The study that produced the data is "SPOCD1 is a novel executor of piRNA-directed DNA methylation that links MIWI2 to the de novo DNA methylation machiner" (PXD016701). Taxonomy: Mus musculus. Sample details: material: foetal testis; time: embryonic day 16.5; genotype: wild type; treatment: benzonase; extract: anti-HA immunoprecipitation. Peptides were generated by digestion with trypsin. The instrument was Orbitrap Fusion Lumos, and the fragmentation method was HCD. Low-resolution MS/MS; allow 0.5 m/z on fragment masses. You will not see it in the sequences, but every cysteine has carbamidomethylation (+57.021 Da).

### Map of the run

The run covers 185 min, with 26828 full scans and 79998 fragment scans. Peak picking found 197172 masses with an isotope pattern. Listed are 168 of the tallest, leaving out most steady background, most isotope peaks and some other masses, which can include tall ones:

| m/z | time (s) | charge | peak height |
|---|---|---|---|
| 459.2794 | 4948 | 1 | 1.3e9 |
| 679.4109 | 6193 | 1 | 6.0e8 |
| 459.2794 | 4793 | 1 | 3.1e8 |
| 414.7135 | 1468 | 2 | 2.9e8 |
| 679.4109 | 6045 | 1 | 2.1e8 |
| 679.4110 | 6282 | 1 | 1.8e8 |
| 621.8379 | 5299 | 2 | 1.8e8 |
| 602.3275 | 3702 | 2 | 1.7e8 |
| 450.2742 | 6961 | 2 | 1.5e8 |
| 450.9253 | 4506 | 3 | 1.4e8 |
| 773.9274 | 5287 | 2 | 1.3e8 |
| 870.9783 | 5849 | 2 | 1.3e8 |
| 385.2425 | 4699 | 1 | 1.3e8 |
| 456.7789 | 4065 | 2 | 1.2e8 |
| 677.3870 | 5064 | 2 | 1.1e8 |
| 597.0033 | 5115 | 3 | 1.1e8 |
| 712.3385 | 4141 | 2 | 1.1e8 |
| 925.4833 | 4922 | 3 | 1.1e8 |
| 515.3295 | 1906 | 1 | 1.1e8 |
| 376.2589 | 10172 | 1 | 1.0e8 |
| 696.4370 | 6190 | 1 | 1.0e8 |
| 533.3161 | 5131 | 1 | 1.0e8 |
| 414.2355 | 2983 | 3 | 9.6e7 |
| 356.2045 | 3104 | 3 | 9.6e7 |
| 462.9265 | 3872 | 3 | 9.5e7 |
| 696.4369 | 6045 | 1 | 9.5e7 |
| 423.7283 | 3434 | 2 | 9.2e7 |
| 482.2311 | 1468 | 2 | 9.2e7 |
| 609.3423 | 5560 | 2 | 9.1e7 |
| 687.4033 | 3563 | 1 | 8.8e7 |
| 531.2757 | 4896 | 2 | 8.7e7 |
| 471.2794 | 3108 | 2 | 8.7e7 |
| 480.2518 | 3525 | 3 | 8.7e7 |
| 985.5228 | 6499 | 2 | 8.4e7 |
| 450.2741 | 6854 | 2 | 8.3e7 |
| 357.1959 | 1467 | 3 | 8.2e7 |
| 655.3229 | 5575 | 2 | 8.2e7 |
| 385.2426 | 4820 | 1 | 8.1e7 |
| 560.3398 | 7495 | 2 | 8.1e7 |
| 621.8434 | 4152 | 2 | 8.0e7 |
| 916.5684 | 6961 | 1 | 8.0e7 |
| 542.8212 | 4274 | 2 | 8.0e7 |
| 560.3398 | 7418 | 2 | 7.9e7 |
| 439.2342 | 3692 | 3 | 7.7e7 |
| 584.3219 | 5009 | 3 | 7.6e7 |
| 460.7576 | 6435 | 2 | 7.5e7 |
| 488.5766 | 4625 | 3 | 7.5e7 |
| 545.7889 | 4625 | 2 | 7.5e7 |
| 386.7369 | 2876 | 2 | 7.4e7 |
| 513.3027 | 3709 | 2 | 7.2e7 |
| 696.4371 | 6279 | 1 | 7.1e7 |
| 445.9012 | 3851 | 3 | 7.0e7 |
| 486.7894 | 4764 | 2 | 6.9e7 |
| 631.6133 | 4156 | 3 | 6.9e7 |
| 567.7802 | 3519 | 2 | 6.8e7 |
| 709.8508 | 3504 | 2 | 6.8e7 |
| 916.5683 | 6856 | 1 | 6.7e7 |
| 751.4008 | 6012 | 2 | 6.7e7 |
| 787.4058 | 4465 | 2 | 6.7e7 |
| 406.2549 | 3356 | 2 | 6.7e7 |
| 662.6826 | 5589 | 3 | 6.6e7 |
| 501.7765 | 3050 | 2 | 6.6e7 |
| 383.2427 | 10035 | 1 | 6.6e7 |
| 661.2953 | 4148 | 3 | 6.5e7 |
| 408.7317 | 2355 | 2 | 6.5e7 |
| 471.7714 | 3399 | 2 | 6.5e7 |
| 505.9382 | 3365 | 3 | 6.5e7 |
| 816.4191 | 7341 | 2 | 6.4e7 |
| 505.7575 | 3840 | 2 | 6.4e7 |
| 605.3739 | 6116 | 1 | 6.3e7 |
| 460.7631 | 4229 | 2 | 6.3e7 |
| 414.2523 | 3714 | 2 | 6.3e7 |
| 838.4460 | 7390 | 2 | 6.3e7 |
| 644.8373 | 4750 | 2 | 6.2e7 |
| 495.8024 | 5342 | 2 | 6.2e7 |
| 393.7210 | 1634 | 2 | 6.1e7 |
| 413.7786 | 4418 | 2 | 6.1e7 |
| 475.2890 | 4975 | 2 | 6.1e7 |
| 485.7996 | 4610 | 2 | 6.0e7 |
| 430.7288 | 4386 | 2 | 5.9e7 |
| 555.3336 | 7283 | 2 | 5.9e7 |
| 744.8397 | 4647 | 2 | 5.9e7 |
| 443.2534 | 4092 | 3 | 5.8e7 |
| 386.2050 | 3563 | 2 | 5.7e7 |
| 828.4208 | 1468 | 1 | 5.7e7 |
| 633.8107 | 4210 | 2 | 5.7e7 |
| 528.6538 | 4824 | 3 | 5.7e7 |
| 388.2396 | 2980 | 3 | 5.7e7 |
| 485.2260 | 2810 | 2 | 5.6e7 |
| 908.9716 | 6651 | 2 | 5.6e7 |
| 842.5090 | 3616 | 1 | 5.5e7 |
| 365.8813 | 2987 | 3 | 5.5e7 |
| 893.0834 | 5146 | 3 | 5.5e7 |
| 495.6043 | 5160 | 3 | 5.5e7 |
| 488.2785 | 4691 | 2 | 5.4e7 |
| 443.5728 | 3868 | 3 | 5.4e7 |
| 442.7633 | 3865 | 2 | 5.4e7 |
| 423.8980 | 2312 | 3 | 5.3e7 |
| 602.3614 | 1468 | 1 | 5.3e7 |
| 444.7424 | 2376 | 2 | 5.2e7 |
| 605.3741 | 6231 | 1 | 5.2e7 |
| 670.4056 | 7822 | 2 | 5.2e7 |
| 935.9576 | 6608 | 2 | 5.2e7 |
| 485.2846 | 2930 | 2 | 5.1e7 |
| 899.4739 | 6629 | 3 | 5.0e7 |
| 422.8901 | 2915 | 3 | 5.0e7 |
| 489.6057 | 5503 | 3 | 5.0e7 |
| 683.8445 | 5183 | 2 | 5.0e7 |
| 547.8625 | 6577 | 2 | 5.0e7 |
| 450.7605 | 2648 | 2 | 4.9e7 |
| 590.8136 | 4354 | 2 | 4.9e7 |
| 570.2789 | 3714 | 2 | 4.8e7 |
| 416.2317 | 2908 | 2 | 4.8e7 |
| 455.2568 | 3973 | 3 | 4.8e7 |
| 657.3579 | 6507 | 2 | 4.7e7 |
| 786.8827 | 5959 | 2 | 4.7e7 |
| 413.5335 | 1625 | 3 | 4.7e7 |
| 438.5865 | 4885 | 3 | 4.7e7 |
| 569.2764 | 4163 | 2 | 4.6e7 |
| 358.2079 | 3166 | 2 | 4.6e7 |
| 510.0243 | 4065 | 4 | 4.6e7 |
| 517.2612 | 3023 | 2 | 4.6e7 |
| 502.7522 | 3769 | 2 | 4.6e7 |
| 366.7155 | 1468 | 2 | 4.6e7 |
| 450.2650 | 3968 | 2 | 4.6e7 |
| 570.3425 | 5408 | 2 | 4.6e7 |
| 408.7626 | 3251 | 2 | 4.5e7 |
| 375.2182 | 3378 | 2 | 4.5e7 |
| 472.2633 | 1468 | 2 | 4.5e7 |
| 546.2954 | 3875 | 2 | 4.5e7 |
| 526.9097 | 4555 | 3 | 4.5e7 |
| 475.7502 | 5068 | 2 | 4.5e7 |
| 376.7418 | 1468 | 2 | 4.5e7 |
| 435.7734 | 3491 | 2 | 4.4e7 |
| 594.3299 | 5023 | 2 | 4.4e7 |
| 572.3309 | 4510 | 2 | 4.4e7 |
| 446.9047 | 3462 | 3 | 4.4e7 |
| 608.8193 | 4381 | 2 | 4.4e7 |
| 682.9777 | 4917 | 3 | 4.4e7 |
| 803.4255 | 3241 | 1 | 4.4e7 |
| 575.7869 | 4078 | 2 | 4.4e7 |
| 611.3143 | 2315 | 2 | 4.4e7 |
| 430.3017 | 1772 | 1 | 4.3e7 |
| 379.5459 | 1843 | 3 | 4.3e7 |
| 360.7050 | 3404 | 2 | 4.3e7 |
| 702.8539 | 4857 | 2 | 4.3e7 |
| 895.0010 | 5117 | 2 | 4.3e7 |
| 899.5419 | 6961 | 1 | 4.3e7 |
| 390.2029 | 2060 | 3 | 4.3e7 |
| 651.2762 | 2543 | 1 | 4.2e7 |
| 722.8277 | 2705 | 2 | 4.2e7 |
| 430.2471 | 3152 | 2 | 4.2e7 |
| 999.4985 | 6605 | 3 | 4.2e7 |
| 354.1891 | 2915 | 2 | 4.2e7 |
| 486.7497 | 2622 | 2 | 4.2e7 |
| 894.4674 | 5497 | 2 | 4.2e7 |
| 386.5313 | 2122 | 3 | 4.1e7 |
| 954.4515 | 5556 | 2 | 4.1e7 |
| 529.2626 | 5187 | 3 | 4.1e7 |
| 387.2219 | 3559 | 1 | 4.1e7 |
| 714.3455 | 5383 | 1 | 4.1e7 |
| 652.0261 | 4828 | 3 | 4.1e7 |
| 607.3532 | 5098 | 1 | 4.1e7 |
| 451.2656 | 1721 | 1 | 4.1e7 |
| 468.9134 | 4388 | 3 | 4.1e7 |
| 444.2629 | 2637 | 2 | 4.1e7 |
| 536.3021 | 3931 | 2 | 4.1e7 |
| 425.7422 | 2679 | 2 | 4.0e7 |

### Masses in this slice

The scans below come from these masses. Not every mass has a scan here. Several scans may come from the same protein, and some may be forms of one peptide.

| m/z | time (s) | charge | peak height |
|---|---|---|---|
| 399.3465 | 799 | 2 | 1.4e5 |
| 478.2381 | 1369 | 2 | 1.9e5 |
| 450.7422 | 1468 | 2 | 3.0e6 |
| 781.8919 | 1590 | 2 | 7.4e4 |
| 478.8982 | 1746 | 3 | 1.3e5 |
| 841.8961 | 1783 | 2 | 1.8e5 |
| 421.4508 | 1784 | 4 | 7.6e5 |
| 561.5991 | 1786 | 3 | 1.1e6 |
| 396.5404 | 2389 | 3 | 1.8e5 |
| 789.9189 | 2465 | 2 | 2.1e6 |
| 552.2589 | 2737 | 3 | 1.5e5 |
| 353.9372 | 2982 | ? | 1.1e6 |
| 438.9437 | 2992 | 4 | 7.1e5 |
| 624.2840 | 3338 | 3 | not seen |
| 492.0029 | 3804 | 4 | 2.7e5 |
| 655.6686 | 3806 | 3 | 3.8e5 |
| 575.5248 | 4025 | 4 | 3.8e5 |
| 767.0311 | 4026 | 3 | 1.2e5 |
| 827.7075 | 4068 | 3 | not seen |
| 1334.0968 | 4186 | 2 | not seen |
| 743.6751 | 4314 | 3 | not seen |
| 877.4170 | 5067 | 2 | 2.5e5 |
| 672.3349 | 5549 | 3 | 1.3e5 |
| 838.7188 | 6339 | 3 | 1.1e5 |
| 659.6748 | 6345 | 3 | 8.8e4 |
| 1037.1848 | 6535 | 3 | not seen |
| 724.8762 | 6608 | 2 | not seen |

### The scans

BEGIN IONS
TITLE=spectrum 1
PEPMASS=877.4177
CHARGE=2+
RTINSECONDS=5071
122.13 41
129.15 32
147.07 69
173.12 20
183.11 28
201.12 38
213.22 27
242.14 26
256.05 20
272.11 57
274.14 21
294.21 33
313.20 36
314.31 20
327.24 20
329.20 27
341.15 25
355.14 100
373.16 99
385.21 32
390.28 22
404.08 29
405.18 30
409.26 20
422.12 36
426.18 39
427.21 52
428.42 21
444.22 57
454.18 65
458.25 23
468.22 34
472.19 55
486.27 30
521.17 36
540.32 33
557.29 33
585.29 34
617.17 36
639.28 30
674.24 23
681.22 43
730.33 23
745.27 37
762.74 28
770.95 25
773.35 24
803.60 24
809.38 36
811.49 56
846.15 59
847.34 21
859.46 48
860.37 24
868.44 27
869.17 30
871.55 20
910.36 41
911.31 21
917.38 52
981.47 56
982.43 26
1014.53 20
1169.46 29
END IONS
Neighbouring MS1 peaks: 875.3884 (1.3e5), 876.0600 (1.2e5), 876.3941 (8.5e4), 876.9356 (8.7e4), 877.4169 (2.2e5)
Peptide: VGDTVLGMATQCVQM[Oxidation]K
Reliability: 99%
Source protein: Protein argonaute-2 (Ago2, Q8CJG0)
Fragment annotation:
a2 or y1-18	129.15
y1	147.07
b3	272.11
y2	294.21
b4-18	355.14
b4	373.16
y3-18	404.08
y3-17	405.18
y3	422.12
a5	444.22
b5-18	454.18
b5	472.19
y4	521.17
b6	585.29
y5	681.22
b8	773.35
y6	809.38
p-18(2+)	868.44
y7	910.36
y7 13C	911.31
y8	981.47
y8 13C	982.43
y10	1169.46

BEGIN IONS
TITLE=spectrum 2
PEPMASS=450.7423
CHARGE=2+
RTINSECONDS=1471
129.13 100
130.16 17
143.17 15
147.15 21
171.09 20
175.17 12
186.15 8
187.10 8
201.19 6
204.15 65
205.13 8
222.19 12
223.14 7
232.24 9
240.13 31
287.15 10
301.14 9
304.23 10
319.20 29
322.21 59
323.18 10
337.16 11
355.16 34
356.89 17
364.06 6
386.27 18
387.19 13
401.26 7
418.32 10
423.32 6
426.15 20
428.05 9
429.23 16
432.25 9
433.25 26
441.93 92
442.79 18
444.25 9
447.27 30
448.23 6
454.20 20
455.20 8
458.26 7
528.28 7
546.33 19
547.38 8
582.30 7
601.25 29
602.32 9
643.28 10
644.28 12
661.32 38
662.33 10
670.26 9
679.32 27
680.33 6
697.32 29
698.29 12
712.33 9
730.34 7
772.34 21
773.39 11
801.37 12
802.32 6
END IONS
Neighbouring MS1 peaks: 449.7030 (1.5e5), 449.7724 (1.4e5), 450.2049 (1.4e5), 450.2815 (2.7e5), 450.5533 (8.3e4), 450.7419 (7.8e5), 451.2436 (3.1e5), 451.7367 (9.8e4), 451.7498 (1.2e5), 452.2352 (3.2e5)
Peptide: [Gln->pyro-Glu]-QKDVKDGK
Reliability: 99%
Source protein: Small ribosomal subunit protein uS13 (Rps18, P62270)
Fragment annotation:
y1-18	129.13
y1	147.15
y2-18	186.15
y2	204.15
b2-18	222.19
b2	240.13
y3-18	301.14
y3	319.20
y6-18(2+)	322.21
b3-18	337.16
b3	355.16
y4-18	429.23
p-18(2+)	441.93
y4	447.27
y4 13C	448.23
b4	454.20
b4 13C	455.20
y5-18	528.28
y5	546.33
y5 13C	547.38
b5	582.30
y6-17	644.28
y6	661.32
y6 13C	662.33
b6-18	679.32
b6	697.32
b6 13C	698.29

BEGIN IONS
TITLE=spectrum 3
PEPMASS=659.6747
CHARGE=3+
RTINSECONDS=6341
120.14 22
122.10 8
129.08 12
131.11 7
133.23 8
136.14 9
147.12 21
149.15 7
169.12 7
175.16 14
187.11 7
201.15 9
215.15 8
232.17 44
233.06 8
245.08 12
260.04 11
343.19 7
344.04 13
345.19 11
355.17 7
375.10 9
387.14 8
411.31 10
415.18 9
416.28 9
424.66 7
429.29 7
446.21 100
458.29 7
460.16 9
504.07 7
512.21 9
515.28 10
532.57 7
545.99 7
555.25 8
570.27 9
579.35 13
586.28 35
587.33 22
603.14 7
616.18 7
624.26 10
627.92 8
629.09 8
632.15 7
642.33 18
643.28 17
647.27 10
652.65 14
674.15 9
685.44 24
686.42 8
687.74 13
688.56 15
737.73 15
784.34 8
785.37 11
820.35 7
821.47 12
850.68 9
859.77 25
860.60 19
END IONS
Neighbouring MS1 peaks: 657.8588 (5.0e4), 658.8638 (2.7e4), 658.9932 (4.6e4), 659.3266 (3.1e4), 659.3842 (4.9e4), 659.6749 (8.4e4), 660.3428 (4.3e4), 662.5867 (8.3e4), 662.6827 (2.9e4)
Peptide: CVDEVAFQDEVVAVLRK
Reliability: 99%
Source protein: Replication factor C subunit 4 (Rfc4, Q99J62)
Fragment annotation:
imm F	120.14
y1-18	129.08
y1	147.12
a2	232.17
b2	260.04
y6(2+)	343.19
b3	375.10
y3	416.28
b4	504.07
y4 or y9(2+)	515.28
y5	586.28
b5	603.14
b11(2+)	647.27
y11(2+)	652.65
y6	685.44
y6 13C	686.42
y13(2+)	737.73
b7	821.47
y15(2+)	859.77

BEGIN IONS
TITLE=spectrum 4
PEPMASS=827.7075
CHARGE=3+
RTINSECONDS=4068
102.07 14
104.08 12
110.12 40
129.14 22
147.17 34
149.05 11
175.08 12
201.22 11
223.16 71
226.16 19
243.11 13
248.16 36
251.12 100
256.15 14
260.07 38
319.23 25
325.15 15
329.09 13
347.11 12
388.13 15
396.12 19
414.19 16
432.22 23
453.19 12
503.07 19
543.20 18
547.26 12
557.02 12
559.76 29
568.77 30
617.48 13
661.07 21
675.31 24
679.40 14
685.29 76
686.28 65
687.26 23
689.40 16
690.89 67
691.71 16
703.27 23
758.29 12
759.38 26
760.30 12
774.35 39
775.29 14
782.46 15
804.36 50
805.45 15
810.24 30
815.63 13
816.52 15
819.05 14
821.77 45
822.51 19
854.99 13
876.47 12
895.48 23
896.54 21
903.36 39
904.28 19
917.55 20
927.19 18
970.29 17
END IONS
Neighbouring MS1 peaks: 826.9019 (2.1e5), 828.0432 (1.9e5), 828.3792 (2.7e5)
Peptide: HLYECAEEESDNSLEKDIATK
Reliability: 99%
Source protein: GATOR2 complex protein MIOS (Mios, Q8VE19)
Fragment annotation:
imm H	110.12
y1-18	129.14
y1	147.17
a2	223.16
y2	248.16
b2	251.12
y3	319.23
b3	414.19
y4	432.22
b4	543.20
y5	547.26
y10(2+)	559.76
y11(2+)	617.48
y12(2+)	661.07
y6 or a5	675.31
b5-18	685.29
b5	703.27
b6	774.35
b6 13C	775.29
y7	804.36
y7 13C	805.45
p-18(3+)	821.77
b7	903.36
b7 13C	904.28
y8	917.55

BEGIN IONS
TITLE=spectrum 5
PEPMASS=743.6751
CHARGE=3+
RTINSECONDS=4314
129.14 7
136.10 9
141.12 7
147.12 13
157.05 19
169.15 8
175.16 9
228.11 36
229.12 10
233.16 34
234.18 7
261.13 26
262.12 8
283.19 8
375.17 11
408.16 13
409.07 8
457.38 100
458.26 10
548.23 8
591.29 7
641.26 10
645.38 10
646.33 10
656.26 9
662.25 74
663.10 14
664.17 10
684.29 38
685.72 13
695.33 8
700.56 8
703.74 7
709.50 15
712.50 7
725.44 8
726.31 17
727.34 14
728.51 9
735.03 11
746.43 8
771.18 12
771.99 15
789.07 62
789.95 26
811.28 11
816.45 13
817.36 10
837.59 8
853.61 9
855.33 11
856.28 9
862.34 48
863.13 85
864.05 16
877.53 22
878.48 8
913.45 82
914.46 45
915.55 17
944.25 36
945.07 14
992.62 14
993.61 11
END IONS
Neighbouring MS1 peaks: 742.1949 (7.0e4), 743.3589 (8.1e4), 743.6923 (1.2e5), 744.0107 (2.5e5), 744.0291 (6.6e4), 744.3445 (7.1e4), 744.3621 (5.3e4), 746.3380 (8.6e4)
Peptide: SSAPYFSAECTDPPKTDLSR
Reliability: 99%
Source protein: TBC domain-containing protein kinase-like protein (Tbck, Q8BM85)
Fragment annotation:
imm Y	136.10
a2	147.12
b2-18 or y1-18	157.05
y1 or b2	175.16
b3-18	228.11
y3	375.17
y8(2+)	457.38
y5	591.29
y11(2+)	645.38
y17(3+)	662.25
y14(2+)	789.07
b8	811.28
y7	816.45
y15(2+)	862.34
y8	913.45
y8 13C	914.46
y16(2+)	944.25
y17(2+)	992.62

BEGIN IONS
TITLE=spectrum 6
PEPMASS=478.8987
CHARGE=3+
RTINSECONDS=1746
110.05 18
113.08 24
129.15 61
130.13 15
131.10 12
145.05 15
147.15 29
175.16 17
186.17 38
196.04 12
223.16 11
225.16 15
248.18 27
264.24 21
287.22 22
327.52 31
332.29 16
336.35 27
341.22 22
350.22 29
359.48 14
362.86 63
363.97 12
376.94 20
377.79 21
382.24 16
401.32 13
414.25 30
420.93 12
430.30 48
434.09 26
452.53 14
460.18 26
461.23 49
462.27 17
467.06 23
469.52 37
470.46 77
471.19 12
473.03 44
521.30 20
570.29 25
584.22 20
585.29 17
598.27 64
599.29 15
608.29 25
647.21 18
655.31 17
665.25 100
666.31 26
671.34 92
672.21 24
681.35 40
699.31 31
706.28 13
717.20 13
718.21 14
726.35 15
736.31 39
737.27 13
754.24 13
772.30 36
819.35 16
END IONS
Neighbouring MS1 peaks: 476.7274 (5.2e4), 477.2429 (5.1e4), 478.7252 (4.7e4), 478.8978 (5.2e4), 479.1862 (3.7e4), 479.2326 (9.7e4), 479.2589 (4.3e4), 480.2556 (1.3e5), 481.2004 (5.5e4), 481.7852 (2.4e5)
Peptide: DRGTPATAGSSGETK
Reliability: 99%
Source protein: Replication factor C subunit 4 (Rfc4, Q99J62)
Fragment annotation:
y1-18	129.15
y1	147.15
y2	248.18
b5(2+)	264.24
b7(2+)	350.22
b9(2+)	414.25
b4	430.30
y4	434.09
p-18(3+)	473.03
y5	521.30
a6	570.29
b6	598.27
b6 13C	599.29
y6	608.29
y7	665.25
y7 13C	666.31
b7	699.31
y8	736.31
y8 13C	737.27

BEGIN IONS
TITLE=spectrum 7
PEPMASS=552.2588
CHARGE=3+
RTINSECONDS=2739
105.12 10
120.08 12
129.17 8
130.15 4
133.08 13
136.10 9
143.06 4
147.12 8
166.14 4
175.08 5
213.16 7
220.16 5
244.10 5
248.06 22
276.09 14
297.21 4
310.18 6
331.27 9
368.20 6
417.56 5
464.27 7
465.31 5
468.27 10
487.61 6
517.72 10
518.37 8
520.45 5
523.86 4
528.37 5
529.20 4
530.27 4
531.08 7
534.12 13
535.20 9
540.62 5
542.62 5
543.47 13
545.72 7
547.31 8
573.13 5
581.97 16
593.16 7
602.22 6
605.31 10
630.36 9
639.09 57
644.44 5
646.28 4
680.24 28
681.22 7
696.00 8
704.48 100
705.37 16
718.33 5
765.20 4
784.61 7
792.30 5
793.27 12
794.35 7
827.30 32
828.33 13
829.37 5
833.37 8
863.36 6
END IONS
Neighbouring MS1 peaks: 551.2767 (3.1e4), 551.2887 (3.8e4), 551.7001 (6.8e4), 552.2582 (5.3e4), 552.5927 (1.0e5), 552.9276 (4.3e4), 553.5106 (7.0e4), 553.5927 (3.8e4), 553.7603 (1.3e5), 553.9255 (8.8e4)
Peptide: SCMNQVTVSTTDRR
Reliability: 99%
Source protein: Serine/threonine-protein kinase Chk1 (Chek1, O35280)
Fragment annotation:
y1	175.08
a2	220.16
b2	248.06
y2	331.27
y8(2+)	468.27
y9(2+)	517.72
y4-17	530.27
y4	547.31
y10(2+)	581.97
b11(2+)	605.31
y11(2+)	639.09
y12(2+)	704.48
y6-17	718.33
y13(2+)	784.61

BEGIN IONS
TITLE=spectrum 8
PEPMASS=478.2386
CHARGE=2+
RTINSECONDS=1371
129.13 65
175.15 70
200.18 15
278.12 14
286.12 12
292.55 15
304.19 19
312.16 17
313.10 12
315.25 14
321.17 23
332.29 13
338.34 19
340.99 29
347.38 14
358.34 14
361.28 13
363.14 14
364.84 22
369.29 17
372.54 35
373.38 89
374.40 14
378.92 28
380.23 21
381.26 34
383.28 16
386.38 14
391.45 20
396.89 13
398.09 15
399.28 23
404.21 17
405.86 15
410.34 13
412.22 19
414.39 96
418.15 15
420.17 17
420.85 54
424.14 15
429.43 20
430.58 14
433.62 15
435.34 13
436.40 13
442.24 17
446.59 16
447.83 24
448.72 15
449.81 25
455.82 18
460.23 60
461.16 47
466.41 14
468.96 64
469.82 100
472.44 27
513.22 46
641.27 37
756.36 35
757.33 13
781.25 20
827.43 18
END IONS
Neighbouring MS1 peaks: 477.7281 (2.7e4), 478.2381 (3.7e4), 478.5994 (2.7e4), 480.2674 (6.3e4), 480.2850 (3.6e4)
Peptide: GAADKNSHR
Reliability: 99%
Source protein: BRI3-binding protein (Bri3bp, Q8BXV2)
Fragment annotation:
b2	129.13
y1	175.15
b3	200.18
y2	312.16
b4	315.25
y6(2+)	378.92
y3	399.28
y7(2+)	414.39
y8(2+)	449.81
p-18(2+)	468.96
y4	513.22
y5	641.27
y6	756.36
y6 13C	757.33
b8	781.25
y7	827.43

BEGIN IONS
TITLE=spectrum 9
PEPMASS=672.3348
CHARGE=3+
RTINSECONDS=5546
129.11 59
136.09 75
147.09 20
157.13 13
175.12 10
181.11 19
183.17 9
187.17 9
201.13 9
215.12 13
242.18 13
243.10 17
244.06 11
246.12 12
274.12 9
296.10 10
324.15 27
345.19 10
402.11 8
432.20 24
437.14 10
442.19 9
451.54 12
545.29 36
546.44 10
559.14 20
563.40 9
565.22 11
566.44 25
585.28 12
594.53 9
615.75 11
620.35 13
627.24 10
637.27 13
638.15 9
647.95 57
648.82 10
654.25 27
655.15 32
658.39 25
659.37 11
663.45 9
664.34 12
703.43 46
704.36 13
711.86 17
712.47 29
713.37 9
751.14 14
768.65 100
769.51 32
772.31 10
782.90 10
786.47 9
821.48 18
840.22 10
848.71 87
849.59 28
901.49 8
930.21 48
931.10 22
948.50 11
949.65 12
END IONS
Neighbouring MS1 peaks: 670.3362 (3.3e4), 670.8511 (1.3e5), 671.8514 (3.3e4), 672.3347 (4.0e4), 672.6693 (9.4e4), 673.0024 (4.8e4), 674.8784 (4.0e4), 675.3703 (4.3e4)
Peptide: GVYCLQYDDDKIISGLR
Reliability: 99%
Source protein: F-box/WD repeat-containing protein 11 (Fbxw11, Q5SRY7)
Fragment annotation:
a2	129.11
imm Y	136.09
b2 or y1-18	157.13
y1	175.12
y3	345.19
y4	432.20
y8(2+)	451.54
y5	545.29
y5 13C	546.44
y10(2+)	566.44
y11(2+)	647.95
y6	658.39
y6 13C	659.37
y12(2+)	711.86
y13(2+)	768.65
y7	786.47
y14(2+)	848.71
y8	901.49
y15(2+)	930.21

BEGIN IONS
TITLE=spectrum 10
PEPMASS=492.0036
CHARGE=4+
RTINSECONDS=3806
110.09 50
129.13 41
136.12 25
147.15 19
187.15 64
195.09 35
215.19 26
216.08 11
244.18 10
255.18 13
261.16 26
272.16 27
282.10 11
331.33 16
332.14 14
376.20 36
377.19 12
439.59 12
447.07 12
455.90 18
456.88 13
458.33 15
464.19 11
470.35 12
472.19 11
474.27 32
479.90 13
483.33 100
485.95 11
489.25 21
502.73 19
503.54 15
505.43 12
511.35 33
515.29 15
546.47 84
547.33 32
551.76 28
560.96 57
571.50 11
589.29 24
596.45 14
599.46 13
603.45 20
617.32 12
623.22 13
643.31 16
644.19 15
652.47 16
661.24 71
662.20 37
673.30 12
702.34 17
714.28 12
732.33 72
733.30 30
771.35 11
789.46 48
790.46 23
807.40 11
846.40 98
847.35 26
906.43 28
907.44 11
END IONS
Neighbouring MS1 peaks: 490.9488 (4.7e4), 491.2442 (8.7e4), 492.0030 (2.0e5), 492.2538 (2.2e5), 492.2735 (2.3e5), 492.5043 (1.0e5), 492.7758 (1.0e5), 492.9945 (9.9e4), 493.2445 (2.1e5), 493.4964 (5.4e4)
Peptide: DVKDGKYSQVLAN[Deamidated]GLDNK
Reliability: 95%
Source protein: Small ribosomal subunit protein uS13 (Rps18, P62270)
Fragment annotation:
y1-18	129.13
imm Y	136.12
y1	147.15
a2	187.15
b2	215.19
y2-17	244.18
y2	261.16
y6(2+)	331.33
y3	376.20
y3 13C	377.19
b4	458.33
b13(3+)	474.27
y4	489.25
b9(2+)	511.35
b5	515.29
y5	546.47
y5 13C	547.33
b10(2+)	560.96
b6	643.31
y6	661.24
y6 13C	662.20
y7	732.33
y7 13C	733.30

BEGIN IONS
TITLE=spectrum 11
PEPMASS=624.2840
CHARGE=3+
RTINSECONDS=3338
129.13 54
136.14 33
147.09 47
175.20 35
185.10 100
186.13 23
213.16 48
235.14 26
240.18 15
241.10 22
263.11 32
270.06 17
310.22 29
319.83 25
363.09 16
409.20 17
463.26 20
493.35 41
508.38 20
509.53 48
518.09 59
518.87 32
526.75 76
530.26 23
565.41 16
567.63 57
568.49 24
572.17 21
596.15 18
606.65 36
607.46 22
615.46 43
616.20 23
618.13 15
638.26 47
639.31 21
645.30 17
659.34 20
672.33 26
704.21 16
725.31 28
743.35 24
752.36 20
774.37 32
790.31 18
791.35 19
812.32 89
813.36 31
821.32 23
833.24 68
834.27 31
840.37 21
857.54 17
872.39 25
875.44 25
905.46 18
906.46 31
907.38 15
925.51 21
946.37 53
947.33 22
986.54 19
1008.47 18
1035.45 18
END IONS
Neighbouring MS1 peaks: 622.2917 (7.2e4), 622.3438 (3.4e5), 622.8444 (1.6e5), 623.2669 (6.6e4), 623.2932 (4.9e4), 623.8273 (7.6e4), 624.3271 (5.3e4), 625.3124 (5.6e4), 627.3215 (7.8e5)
Peptide: CHQYDELLSSPEGHAK
Reliability: 99%
Source protein: TBC domain-containing protein kinase-like protein (Tbck, Q8BM85)
Fragment annotation:
y1-18	129.13
imm Y	136.14
y1	147.09
a2	270.06
y6(2+)	319.83
y9(2+)	463.26
b8(2+)	530.26
b4-17	572.17
y6	638.26
y6 13C	639.31
b5	704.21
y7	725.31
y8	812.32
y8 13C	813.36
b6	833.24
b6 13C	834.27
y9	925.51
b7	946.37
b7 13C	947.33

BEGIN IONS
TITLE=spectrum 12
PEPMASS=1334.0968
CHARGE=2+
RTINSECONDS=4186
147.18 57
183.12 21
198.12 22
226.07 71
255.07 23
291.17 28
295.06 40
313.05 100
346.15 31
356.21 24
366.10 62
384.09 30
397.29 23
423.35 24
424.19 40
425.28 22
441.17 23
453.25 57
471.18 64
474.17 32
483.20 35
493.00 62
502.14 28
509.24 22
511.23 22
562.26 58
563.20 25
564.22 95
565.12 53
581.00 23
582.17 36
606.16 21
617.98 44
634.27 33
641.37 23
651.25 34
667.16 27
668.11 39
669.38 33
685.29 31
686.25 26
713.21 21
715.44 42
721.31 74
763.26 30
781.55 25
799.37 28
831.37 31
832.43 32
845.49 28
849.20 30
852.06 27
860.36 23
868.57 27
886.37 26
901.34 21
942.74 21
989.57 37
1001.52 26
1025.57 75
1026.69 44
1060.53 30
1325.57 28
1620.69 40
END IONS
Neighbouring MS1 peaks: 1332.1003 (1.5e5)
Peptide: QSPQSASLTFGEGTESPGGQSCQQAK
Reliability: 90%
Source protein: FERM, ARHGEF and pleckstrin domain-containing protein 1 (Farp1, F8VPU2)
Fragment annotation:
y1	147.18
b2-18	198.12
b3-18	295.06
b3	313.05
y3	346.15
b4-17	424.19
b4	441.17
y4	474.17
b5-17	511.23
b6-17	582.17
y5	634.27
b7	686.25
y6	721.31
b8	799.37
y7-18	831.37
y10	1060.53
y16	1620.69

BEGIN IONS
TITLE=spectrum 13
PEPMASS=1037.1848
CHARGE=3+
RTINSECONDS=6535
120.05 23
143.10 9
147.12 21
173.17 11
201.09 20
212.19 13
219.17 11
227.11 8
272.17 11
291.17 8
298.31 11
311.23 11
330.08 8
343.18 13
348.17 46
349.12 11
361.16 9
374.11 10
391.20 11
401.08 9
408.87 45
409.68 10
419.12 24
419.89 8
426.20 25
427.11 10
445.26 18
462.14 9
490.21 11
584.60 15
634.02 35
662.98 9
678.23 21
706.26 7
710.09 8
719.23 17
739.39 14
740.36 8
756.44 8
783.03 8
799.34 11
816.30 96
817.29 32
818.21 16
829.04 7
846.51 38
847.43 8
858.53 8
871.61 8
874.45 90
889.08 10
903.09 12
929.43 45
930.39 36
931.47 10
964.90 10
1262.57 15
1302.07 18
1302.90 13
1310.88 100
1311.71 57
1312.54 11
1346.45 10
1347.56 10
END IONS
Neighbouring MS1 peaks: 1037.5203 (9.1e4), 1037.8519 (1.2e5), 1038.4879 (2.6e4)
Peptide: AEFAAPPVDAPDRGYVVPNVDLPPLCSSR
Reliability: 99%
Source protein: Exosome complex component RRP43 (Exosc8, Q9D753)
Fragment annotation:
imm F	120.05
a2	173.17
b2	201.09
b3-18	330.08
b3	348.17
b4-18	401.08
y7(2+)	408.87
b4	419.12
a5	462.14
b5	490.21
y6	719.23
y7-17	799.34
y7	816.30
y7 13C	817.29
b16(2+)	829.04
y15(2+)	858.53
y24(3+)	874.45
y8	929.43
y17(2+)	964.90
y23(2+)	1262.57
y24(2+)	1310.88
y25(2+)	1346.45

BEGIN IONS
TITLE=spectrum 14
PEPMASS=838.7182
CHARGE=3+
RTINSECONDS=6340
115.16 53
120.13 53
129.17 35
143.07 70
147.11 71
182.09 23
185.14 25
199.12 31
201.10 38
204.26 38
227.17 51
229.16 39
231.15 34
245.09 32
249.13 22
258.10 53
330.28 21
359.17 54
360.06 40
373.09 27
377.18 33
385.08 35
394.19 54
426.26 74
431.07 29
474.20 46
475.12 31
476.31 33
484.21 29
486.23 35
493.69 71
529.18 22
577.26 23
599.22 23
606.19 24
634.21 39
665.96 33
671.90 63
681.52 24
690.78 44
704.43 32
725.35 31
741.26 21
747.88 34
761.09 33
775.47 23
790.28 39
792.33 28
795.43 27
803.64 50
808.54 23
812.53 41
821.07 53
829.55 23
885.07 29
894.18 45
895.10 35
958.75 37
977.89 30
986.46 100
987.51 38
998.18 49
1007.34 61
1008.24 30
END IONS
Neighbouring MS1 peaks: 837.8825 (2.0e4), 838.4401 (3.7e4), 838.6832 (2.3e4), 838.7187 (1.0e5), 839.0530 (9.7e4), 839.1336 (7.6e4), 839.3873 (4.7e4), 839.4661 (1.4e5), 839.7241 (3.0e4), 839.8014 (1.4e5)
Peptide: not identified

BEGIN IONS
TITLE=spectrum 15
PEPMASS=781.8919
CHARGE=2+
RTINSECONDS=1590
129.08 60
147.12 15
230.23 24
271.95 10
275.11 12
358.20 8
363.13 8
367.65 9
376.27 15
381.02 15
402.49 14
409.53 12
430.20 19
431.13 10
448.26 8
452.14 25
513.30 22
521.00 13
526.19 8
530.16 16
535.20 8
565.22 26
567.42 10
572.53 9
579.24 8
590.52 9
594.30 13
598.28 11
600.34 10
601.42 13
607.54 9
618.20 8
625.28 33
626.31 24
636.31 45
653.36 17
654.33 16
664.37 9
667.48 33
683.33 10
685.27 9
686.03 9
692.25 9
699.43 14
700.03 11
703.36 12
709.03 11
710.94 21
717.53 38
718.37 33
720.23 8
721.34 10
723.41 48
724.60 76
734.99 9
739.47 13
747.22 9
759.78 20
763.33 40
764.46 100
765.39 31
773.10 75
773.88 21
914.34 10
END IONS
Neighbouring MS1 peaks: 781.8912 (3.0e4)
Against scan 6, this peptide measures about 128.09 Da heavier. Recurring here: that scan's b4, b6, b7 and y1. Moved by the same mass: scan 6's y2 to 376.27 (y3 here).
Peptide: DRGTPATAGSSGETKK
Reliability: 99%
Source protein: Replication factor C subunit 4 (Rfc4, Q99J62)
Fragment annotation:
y1-18	129.08
y1	147.12
b2	271.95
y2	275.11
y3-18	358.20
y3	376.27
b4	430.20
y12(2+)	567.42
b6	598.28
b7	699.43
y15(2+)	724.60
p-18(2+)	773.10
b10	914.34

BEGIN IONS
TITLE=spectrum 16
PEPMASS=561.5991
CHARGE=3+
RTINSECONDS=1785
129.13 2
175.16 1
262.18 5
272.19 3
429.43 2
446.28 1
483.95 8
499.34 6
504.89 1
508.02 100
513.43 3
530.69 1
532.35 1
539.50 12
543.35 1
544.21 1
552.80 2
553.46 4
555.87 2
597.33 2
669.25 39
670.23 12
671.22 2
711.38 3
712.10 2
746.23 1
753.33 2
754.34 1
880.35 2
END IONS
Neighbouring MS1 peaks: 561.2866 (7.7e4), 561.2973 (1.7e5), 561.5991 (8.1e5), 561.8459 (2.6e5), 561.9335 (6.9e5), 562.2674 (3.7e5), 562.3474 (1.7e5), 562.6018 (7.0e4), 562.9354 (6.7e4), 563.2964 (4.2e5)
Peptide: AGPGDRDPPSRGEESR
Reliability: 90%
Source protein: FMR1 autosomal homolog 2 (Fxr2, A0A991EKZ2)
Fragment annotation:
b2	129.13
y2	262.18
y11(3+)	429.43
y9(2+)	508.02
b7	669.25
b7 13C	670.23
b14(2+)	711.38

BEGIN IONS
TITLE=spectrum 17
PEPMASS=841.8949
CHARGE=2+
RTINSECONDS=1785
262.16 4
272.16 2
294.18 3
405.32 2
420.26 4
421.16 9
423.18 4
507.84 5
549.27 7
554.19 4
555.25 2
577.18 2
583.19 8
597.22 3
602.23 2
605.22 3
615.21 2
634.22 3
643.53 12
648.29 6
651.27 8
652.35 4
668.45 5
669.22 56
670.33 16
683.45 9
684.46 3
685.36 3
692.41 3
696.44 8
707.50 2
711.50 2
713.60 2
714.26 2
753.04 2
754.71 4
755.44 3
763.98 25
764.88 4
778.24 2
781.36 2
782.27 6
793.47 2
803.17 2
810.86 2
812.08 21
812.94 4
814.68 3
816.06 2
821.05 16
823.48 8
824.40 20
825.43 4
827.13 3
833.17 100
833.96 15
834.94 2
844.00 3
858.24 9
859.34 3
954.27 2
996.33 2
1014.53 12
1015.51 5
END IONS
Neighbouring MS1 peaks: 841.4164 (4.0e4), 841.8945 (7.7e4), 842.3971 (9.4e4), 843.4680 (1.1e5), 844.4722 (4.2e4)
Peptide: AGPGDRDPPSRGEESR
Reliability: 90%
Source protein: FMR1 autosomal homolog 2 (Fxr2, A0A991EKZ2)
Fragment annotation:
y2	262.16
b6	554.19
y5	577.18
y11(2+)	643.53
b7-18	651.27
b7	669.22
b7 13C	670.33
p-18(2+)	833.17
y9	1014.53
y9 13C	1015.51

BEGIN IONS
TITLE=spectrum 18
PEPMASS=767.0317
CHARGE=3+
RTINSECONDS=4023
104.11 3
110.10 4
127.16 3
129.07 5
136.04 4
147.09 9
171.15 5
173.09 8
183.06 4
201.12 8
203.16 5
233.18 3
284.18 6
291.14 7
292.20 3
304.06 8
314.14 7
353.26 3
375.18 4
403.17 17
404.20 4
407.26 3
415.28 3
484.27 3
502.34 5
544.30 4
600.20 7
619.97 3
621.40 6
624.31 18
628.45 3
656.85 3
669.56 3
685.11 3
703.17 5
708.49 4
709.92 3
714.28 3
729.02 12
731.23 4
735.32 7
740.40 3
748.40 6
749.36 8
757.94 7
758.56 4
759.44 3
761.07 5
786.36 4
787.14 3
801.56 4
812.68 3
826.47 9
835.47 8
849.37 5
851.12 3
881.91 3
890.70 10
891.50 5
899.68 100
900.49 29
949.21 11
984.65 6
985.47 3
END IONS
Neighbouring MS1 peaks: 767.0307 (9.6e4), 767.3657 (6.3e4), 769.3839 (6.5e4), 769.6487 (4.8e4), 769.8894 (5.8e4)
Peptide: VTMAVPEDLREACSNENVHK
Reliability: 99%
Source protein: FMR1 autosomal homolog 2 (Fxr2, A0A991EKZ2)
Fragment annotation:
imm M	104.11
imm H	110.10
y1	147.09
a2	173.09
b2	201.12
y2	284.18
a3	304.06
b4	403.17
b4 13C	404.20
b5-18	484.27
b5	502.34
b11(2+)	621.40
y12(2+)	729.02
y6	740.40
y13(2+)	786.36
y14(2+)	851.12
y15-18(2+) or y15-17(2+)	890.70
y15(2+)	899.68
y16(2+)	949.21
y17(2+)	984.65

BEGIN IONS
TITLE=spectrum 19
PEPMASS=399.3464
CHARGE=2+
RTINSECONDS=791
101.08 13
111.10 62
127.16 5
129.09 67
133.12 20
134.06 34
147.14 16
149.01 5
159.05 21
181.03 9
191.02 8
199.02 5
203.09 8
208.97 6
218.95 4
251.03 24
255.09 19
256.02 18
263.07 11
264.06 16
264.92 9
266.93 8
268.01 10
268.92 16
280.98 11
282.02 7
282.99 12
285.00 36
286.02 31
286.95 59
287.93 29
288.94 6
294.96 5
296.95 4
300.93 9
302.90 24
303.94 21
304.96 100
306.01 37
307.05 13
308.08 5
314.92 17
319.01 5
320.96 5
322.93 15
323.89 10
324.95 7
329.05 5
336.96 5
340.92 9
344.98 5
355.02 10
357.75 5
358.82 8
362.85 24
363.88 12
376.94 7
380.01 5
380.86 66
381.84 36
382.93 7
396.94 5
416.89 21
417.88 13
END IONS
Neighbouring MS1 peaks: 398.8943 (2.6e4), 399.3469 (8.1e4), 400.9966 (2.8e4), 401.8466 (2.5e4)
Peptide: not identified

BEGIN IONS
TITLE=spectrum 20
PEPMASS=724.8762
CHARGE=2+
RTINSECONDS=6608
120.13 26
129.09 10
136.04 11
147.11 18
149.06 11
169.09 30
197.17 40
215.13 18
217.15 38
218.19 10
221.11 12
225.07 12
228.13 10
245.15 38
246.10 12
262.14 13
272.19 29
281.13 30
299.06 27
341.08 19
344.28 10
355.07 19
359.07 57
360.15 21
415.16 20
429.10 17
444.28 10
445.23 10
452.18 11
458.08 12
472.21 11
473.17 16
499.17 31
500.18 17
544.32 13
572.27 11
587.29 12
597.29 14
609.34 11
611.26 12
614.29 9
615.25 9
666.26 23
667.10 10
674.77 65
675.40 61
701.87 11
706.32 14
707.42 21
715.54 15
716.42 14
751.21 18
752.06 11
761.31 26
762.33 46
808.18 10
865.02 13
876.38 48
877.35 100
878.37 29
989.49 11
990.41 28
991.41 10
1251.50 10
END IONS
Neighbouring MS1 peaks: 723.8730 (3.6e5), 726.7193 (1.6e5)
Peptide: not identified

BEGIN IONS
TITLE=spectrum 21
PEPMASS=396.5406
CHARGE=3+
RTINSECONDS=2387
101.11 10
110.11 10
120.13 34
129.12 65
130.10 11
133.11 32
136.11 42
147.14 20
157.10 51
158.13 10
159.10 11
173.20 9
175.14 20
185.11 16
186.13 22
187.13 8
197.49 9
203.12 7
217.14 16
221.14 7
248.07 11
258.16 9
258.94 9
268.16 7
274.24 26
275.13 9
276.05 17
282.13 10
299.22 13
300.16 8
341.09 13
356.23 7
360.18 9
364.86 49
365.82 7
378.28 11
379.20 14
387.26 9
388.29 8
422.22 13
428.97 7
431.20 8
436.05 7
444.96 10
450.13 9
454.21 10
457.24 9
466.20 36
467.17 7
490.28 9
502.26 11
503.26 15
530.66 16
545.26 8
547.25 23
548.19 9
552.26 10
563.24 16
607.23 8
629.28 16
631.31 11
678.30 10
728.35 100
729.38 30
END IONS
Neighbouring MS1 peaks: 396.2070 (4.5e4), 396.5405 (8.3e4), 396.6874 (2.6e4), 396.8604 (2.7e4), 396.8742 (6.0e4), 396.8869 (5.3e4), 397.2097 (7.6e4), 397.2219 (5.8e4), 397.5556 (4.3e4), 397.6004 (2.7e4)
Peptide: AIDCPENIKK
Reliability: 99%
Source protein: Serine/threonine-protein kinase Chk1 (Chek1, O35280)
Fragment annotation:
y1-18	129.12
y1	147.14
a2	157.10
b2	185.11
y2-17	258.16
b3-18	282.13
y6(2+)	364.86
y7(2+)	444.96
b8(2+)	457.24
y4 or y8(2+)	502.26
y5	631.31
y6	728.35
y6 13C	729.38

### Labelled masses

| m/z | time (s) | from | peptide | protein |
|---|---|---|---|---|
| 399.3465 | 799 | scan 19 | unknown | - |
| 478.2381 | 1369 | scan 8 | GAADKNSHR | Bri3bp |
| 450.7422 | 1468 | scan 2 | [Gln->pyro-Glu]-QKDVKDGK | Rps18 |
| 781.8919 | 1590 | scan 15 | DRGTPATAGSSGETKK | Rfc4 |
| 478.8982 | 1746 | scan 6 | DRGTPATAGSSGETK | Rfc4 |
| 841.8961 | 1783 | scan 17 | AGPGDRDPPSRGEESR | Fxr2 |
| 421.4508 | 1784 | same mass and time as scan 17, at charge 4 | AGPGDRDPPSRGEESR | Fxr2 |
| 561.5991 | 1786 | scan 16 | AGPGDRDPPSRGEESR | Fxr2 |
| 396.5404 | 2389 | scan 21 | AIDCPENIKK | Chek1 |
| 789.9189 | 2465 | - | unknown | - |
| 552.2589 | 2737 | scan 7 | SCMNQVTVSTTDRR | Chek1 |
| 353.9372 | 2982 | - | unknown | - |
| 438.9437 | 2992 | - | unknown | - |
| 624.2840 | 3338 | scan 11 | CHQYDELLSSPEGHAK | Tbck |
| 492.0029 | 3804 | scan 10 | DVKDGKYSQVLAN[Deamidated]GLDNK | Rps18 |
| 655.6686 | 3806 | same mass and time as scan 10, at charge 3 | DVKDGKYSQVLAN[Deamidated]GLDNK | Rps18 |
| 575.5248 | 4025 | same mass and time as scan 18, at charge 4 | VTMAVPEDLREACSNENVHK | Fxr2 |
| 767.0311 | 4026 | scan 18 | VTMAVPEDLREACSNENVHK | Fxr2 |
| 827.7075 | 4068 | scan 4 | HLYECAEEESDNSLEKDIATK | Mios |
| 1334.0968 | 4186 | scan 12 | QSPQSASLTFGEGTESPGGQSCQQAK | Farp1 |
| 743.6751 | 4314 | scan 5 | SSAPYFSAECTDPPKTDLSR | Tbck |
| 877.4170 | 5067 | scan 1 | VGDTVLGMATQCVQM[Oxidation]K | Ago2 |
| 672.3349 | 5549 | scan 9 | GVYCLQYDDDKIISGLR | Fbxw11 |
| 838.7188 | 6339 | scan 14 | unknown | - |
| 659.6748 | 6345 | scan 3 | CVDEVAFQDEVVAVLRK | Rfc4 |
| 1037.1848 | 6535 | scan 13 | AEFAAPPVDAPDRGYVVPNVDLPPLCSSR | Exosc8 |
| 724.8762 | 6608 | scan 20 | unknown | - |

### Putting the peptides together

- Scans 2 and 10: 2 peptides of Small ribosomal subunit protein uS13 (Rps18, P62270). These scans cover residues 87-106 of its 152 residues.
- Scans 3, 6 and 15: 3 peptides of Replication factor C subunit 4 (Rfc4, Q99J62). These scans cover residues 19-34 and 48-64 of its 364 residues.
- Scans 5 and 11: 2 peptides of TBC domain-containing protein kinase-like protein (Tbck, Q8BM85). These scans cover residues 512-527 and 728-747 of its 893 residues.
- Scans 7 and 21: 2 peptides of Serine/threonine-protein kinase Chk1 (Chek1, O35280). These scans cover residues 45-54 and 407-420 of its 476 residues.
- Scans 16, 17 and 18: 2 peptides of FMR1 autosomal homolog 2 (Fxr2, A0A991EKZ2). These scans cover residues 214-233 and 543-558 of its 749 residues.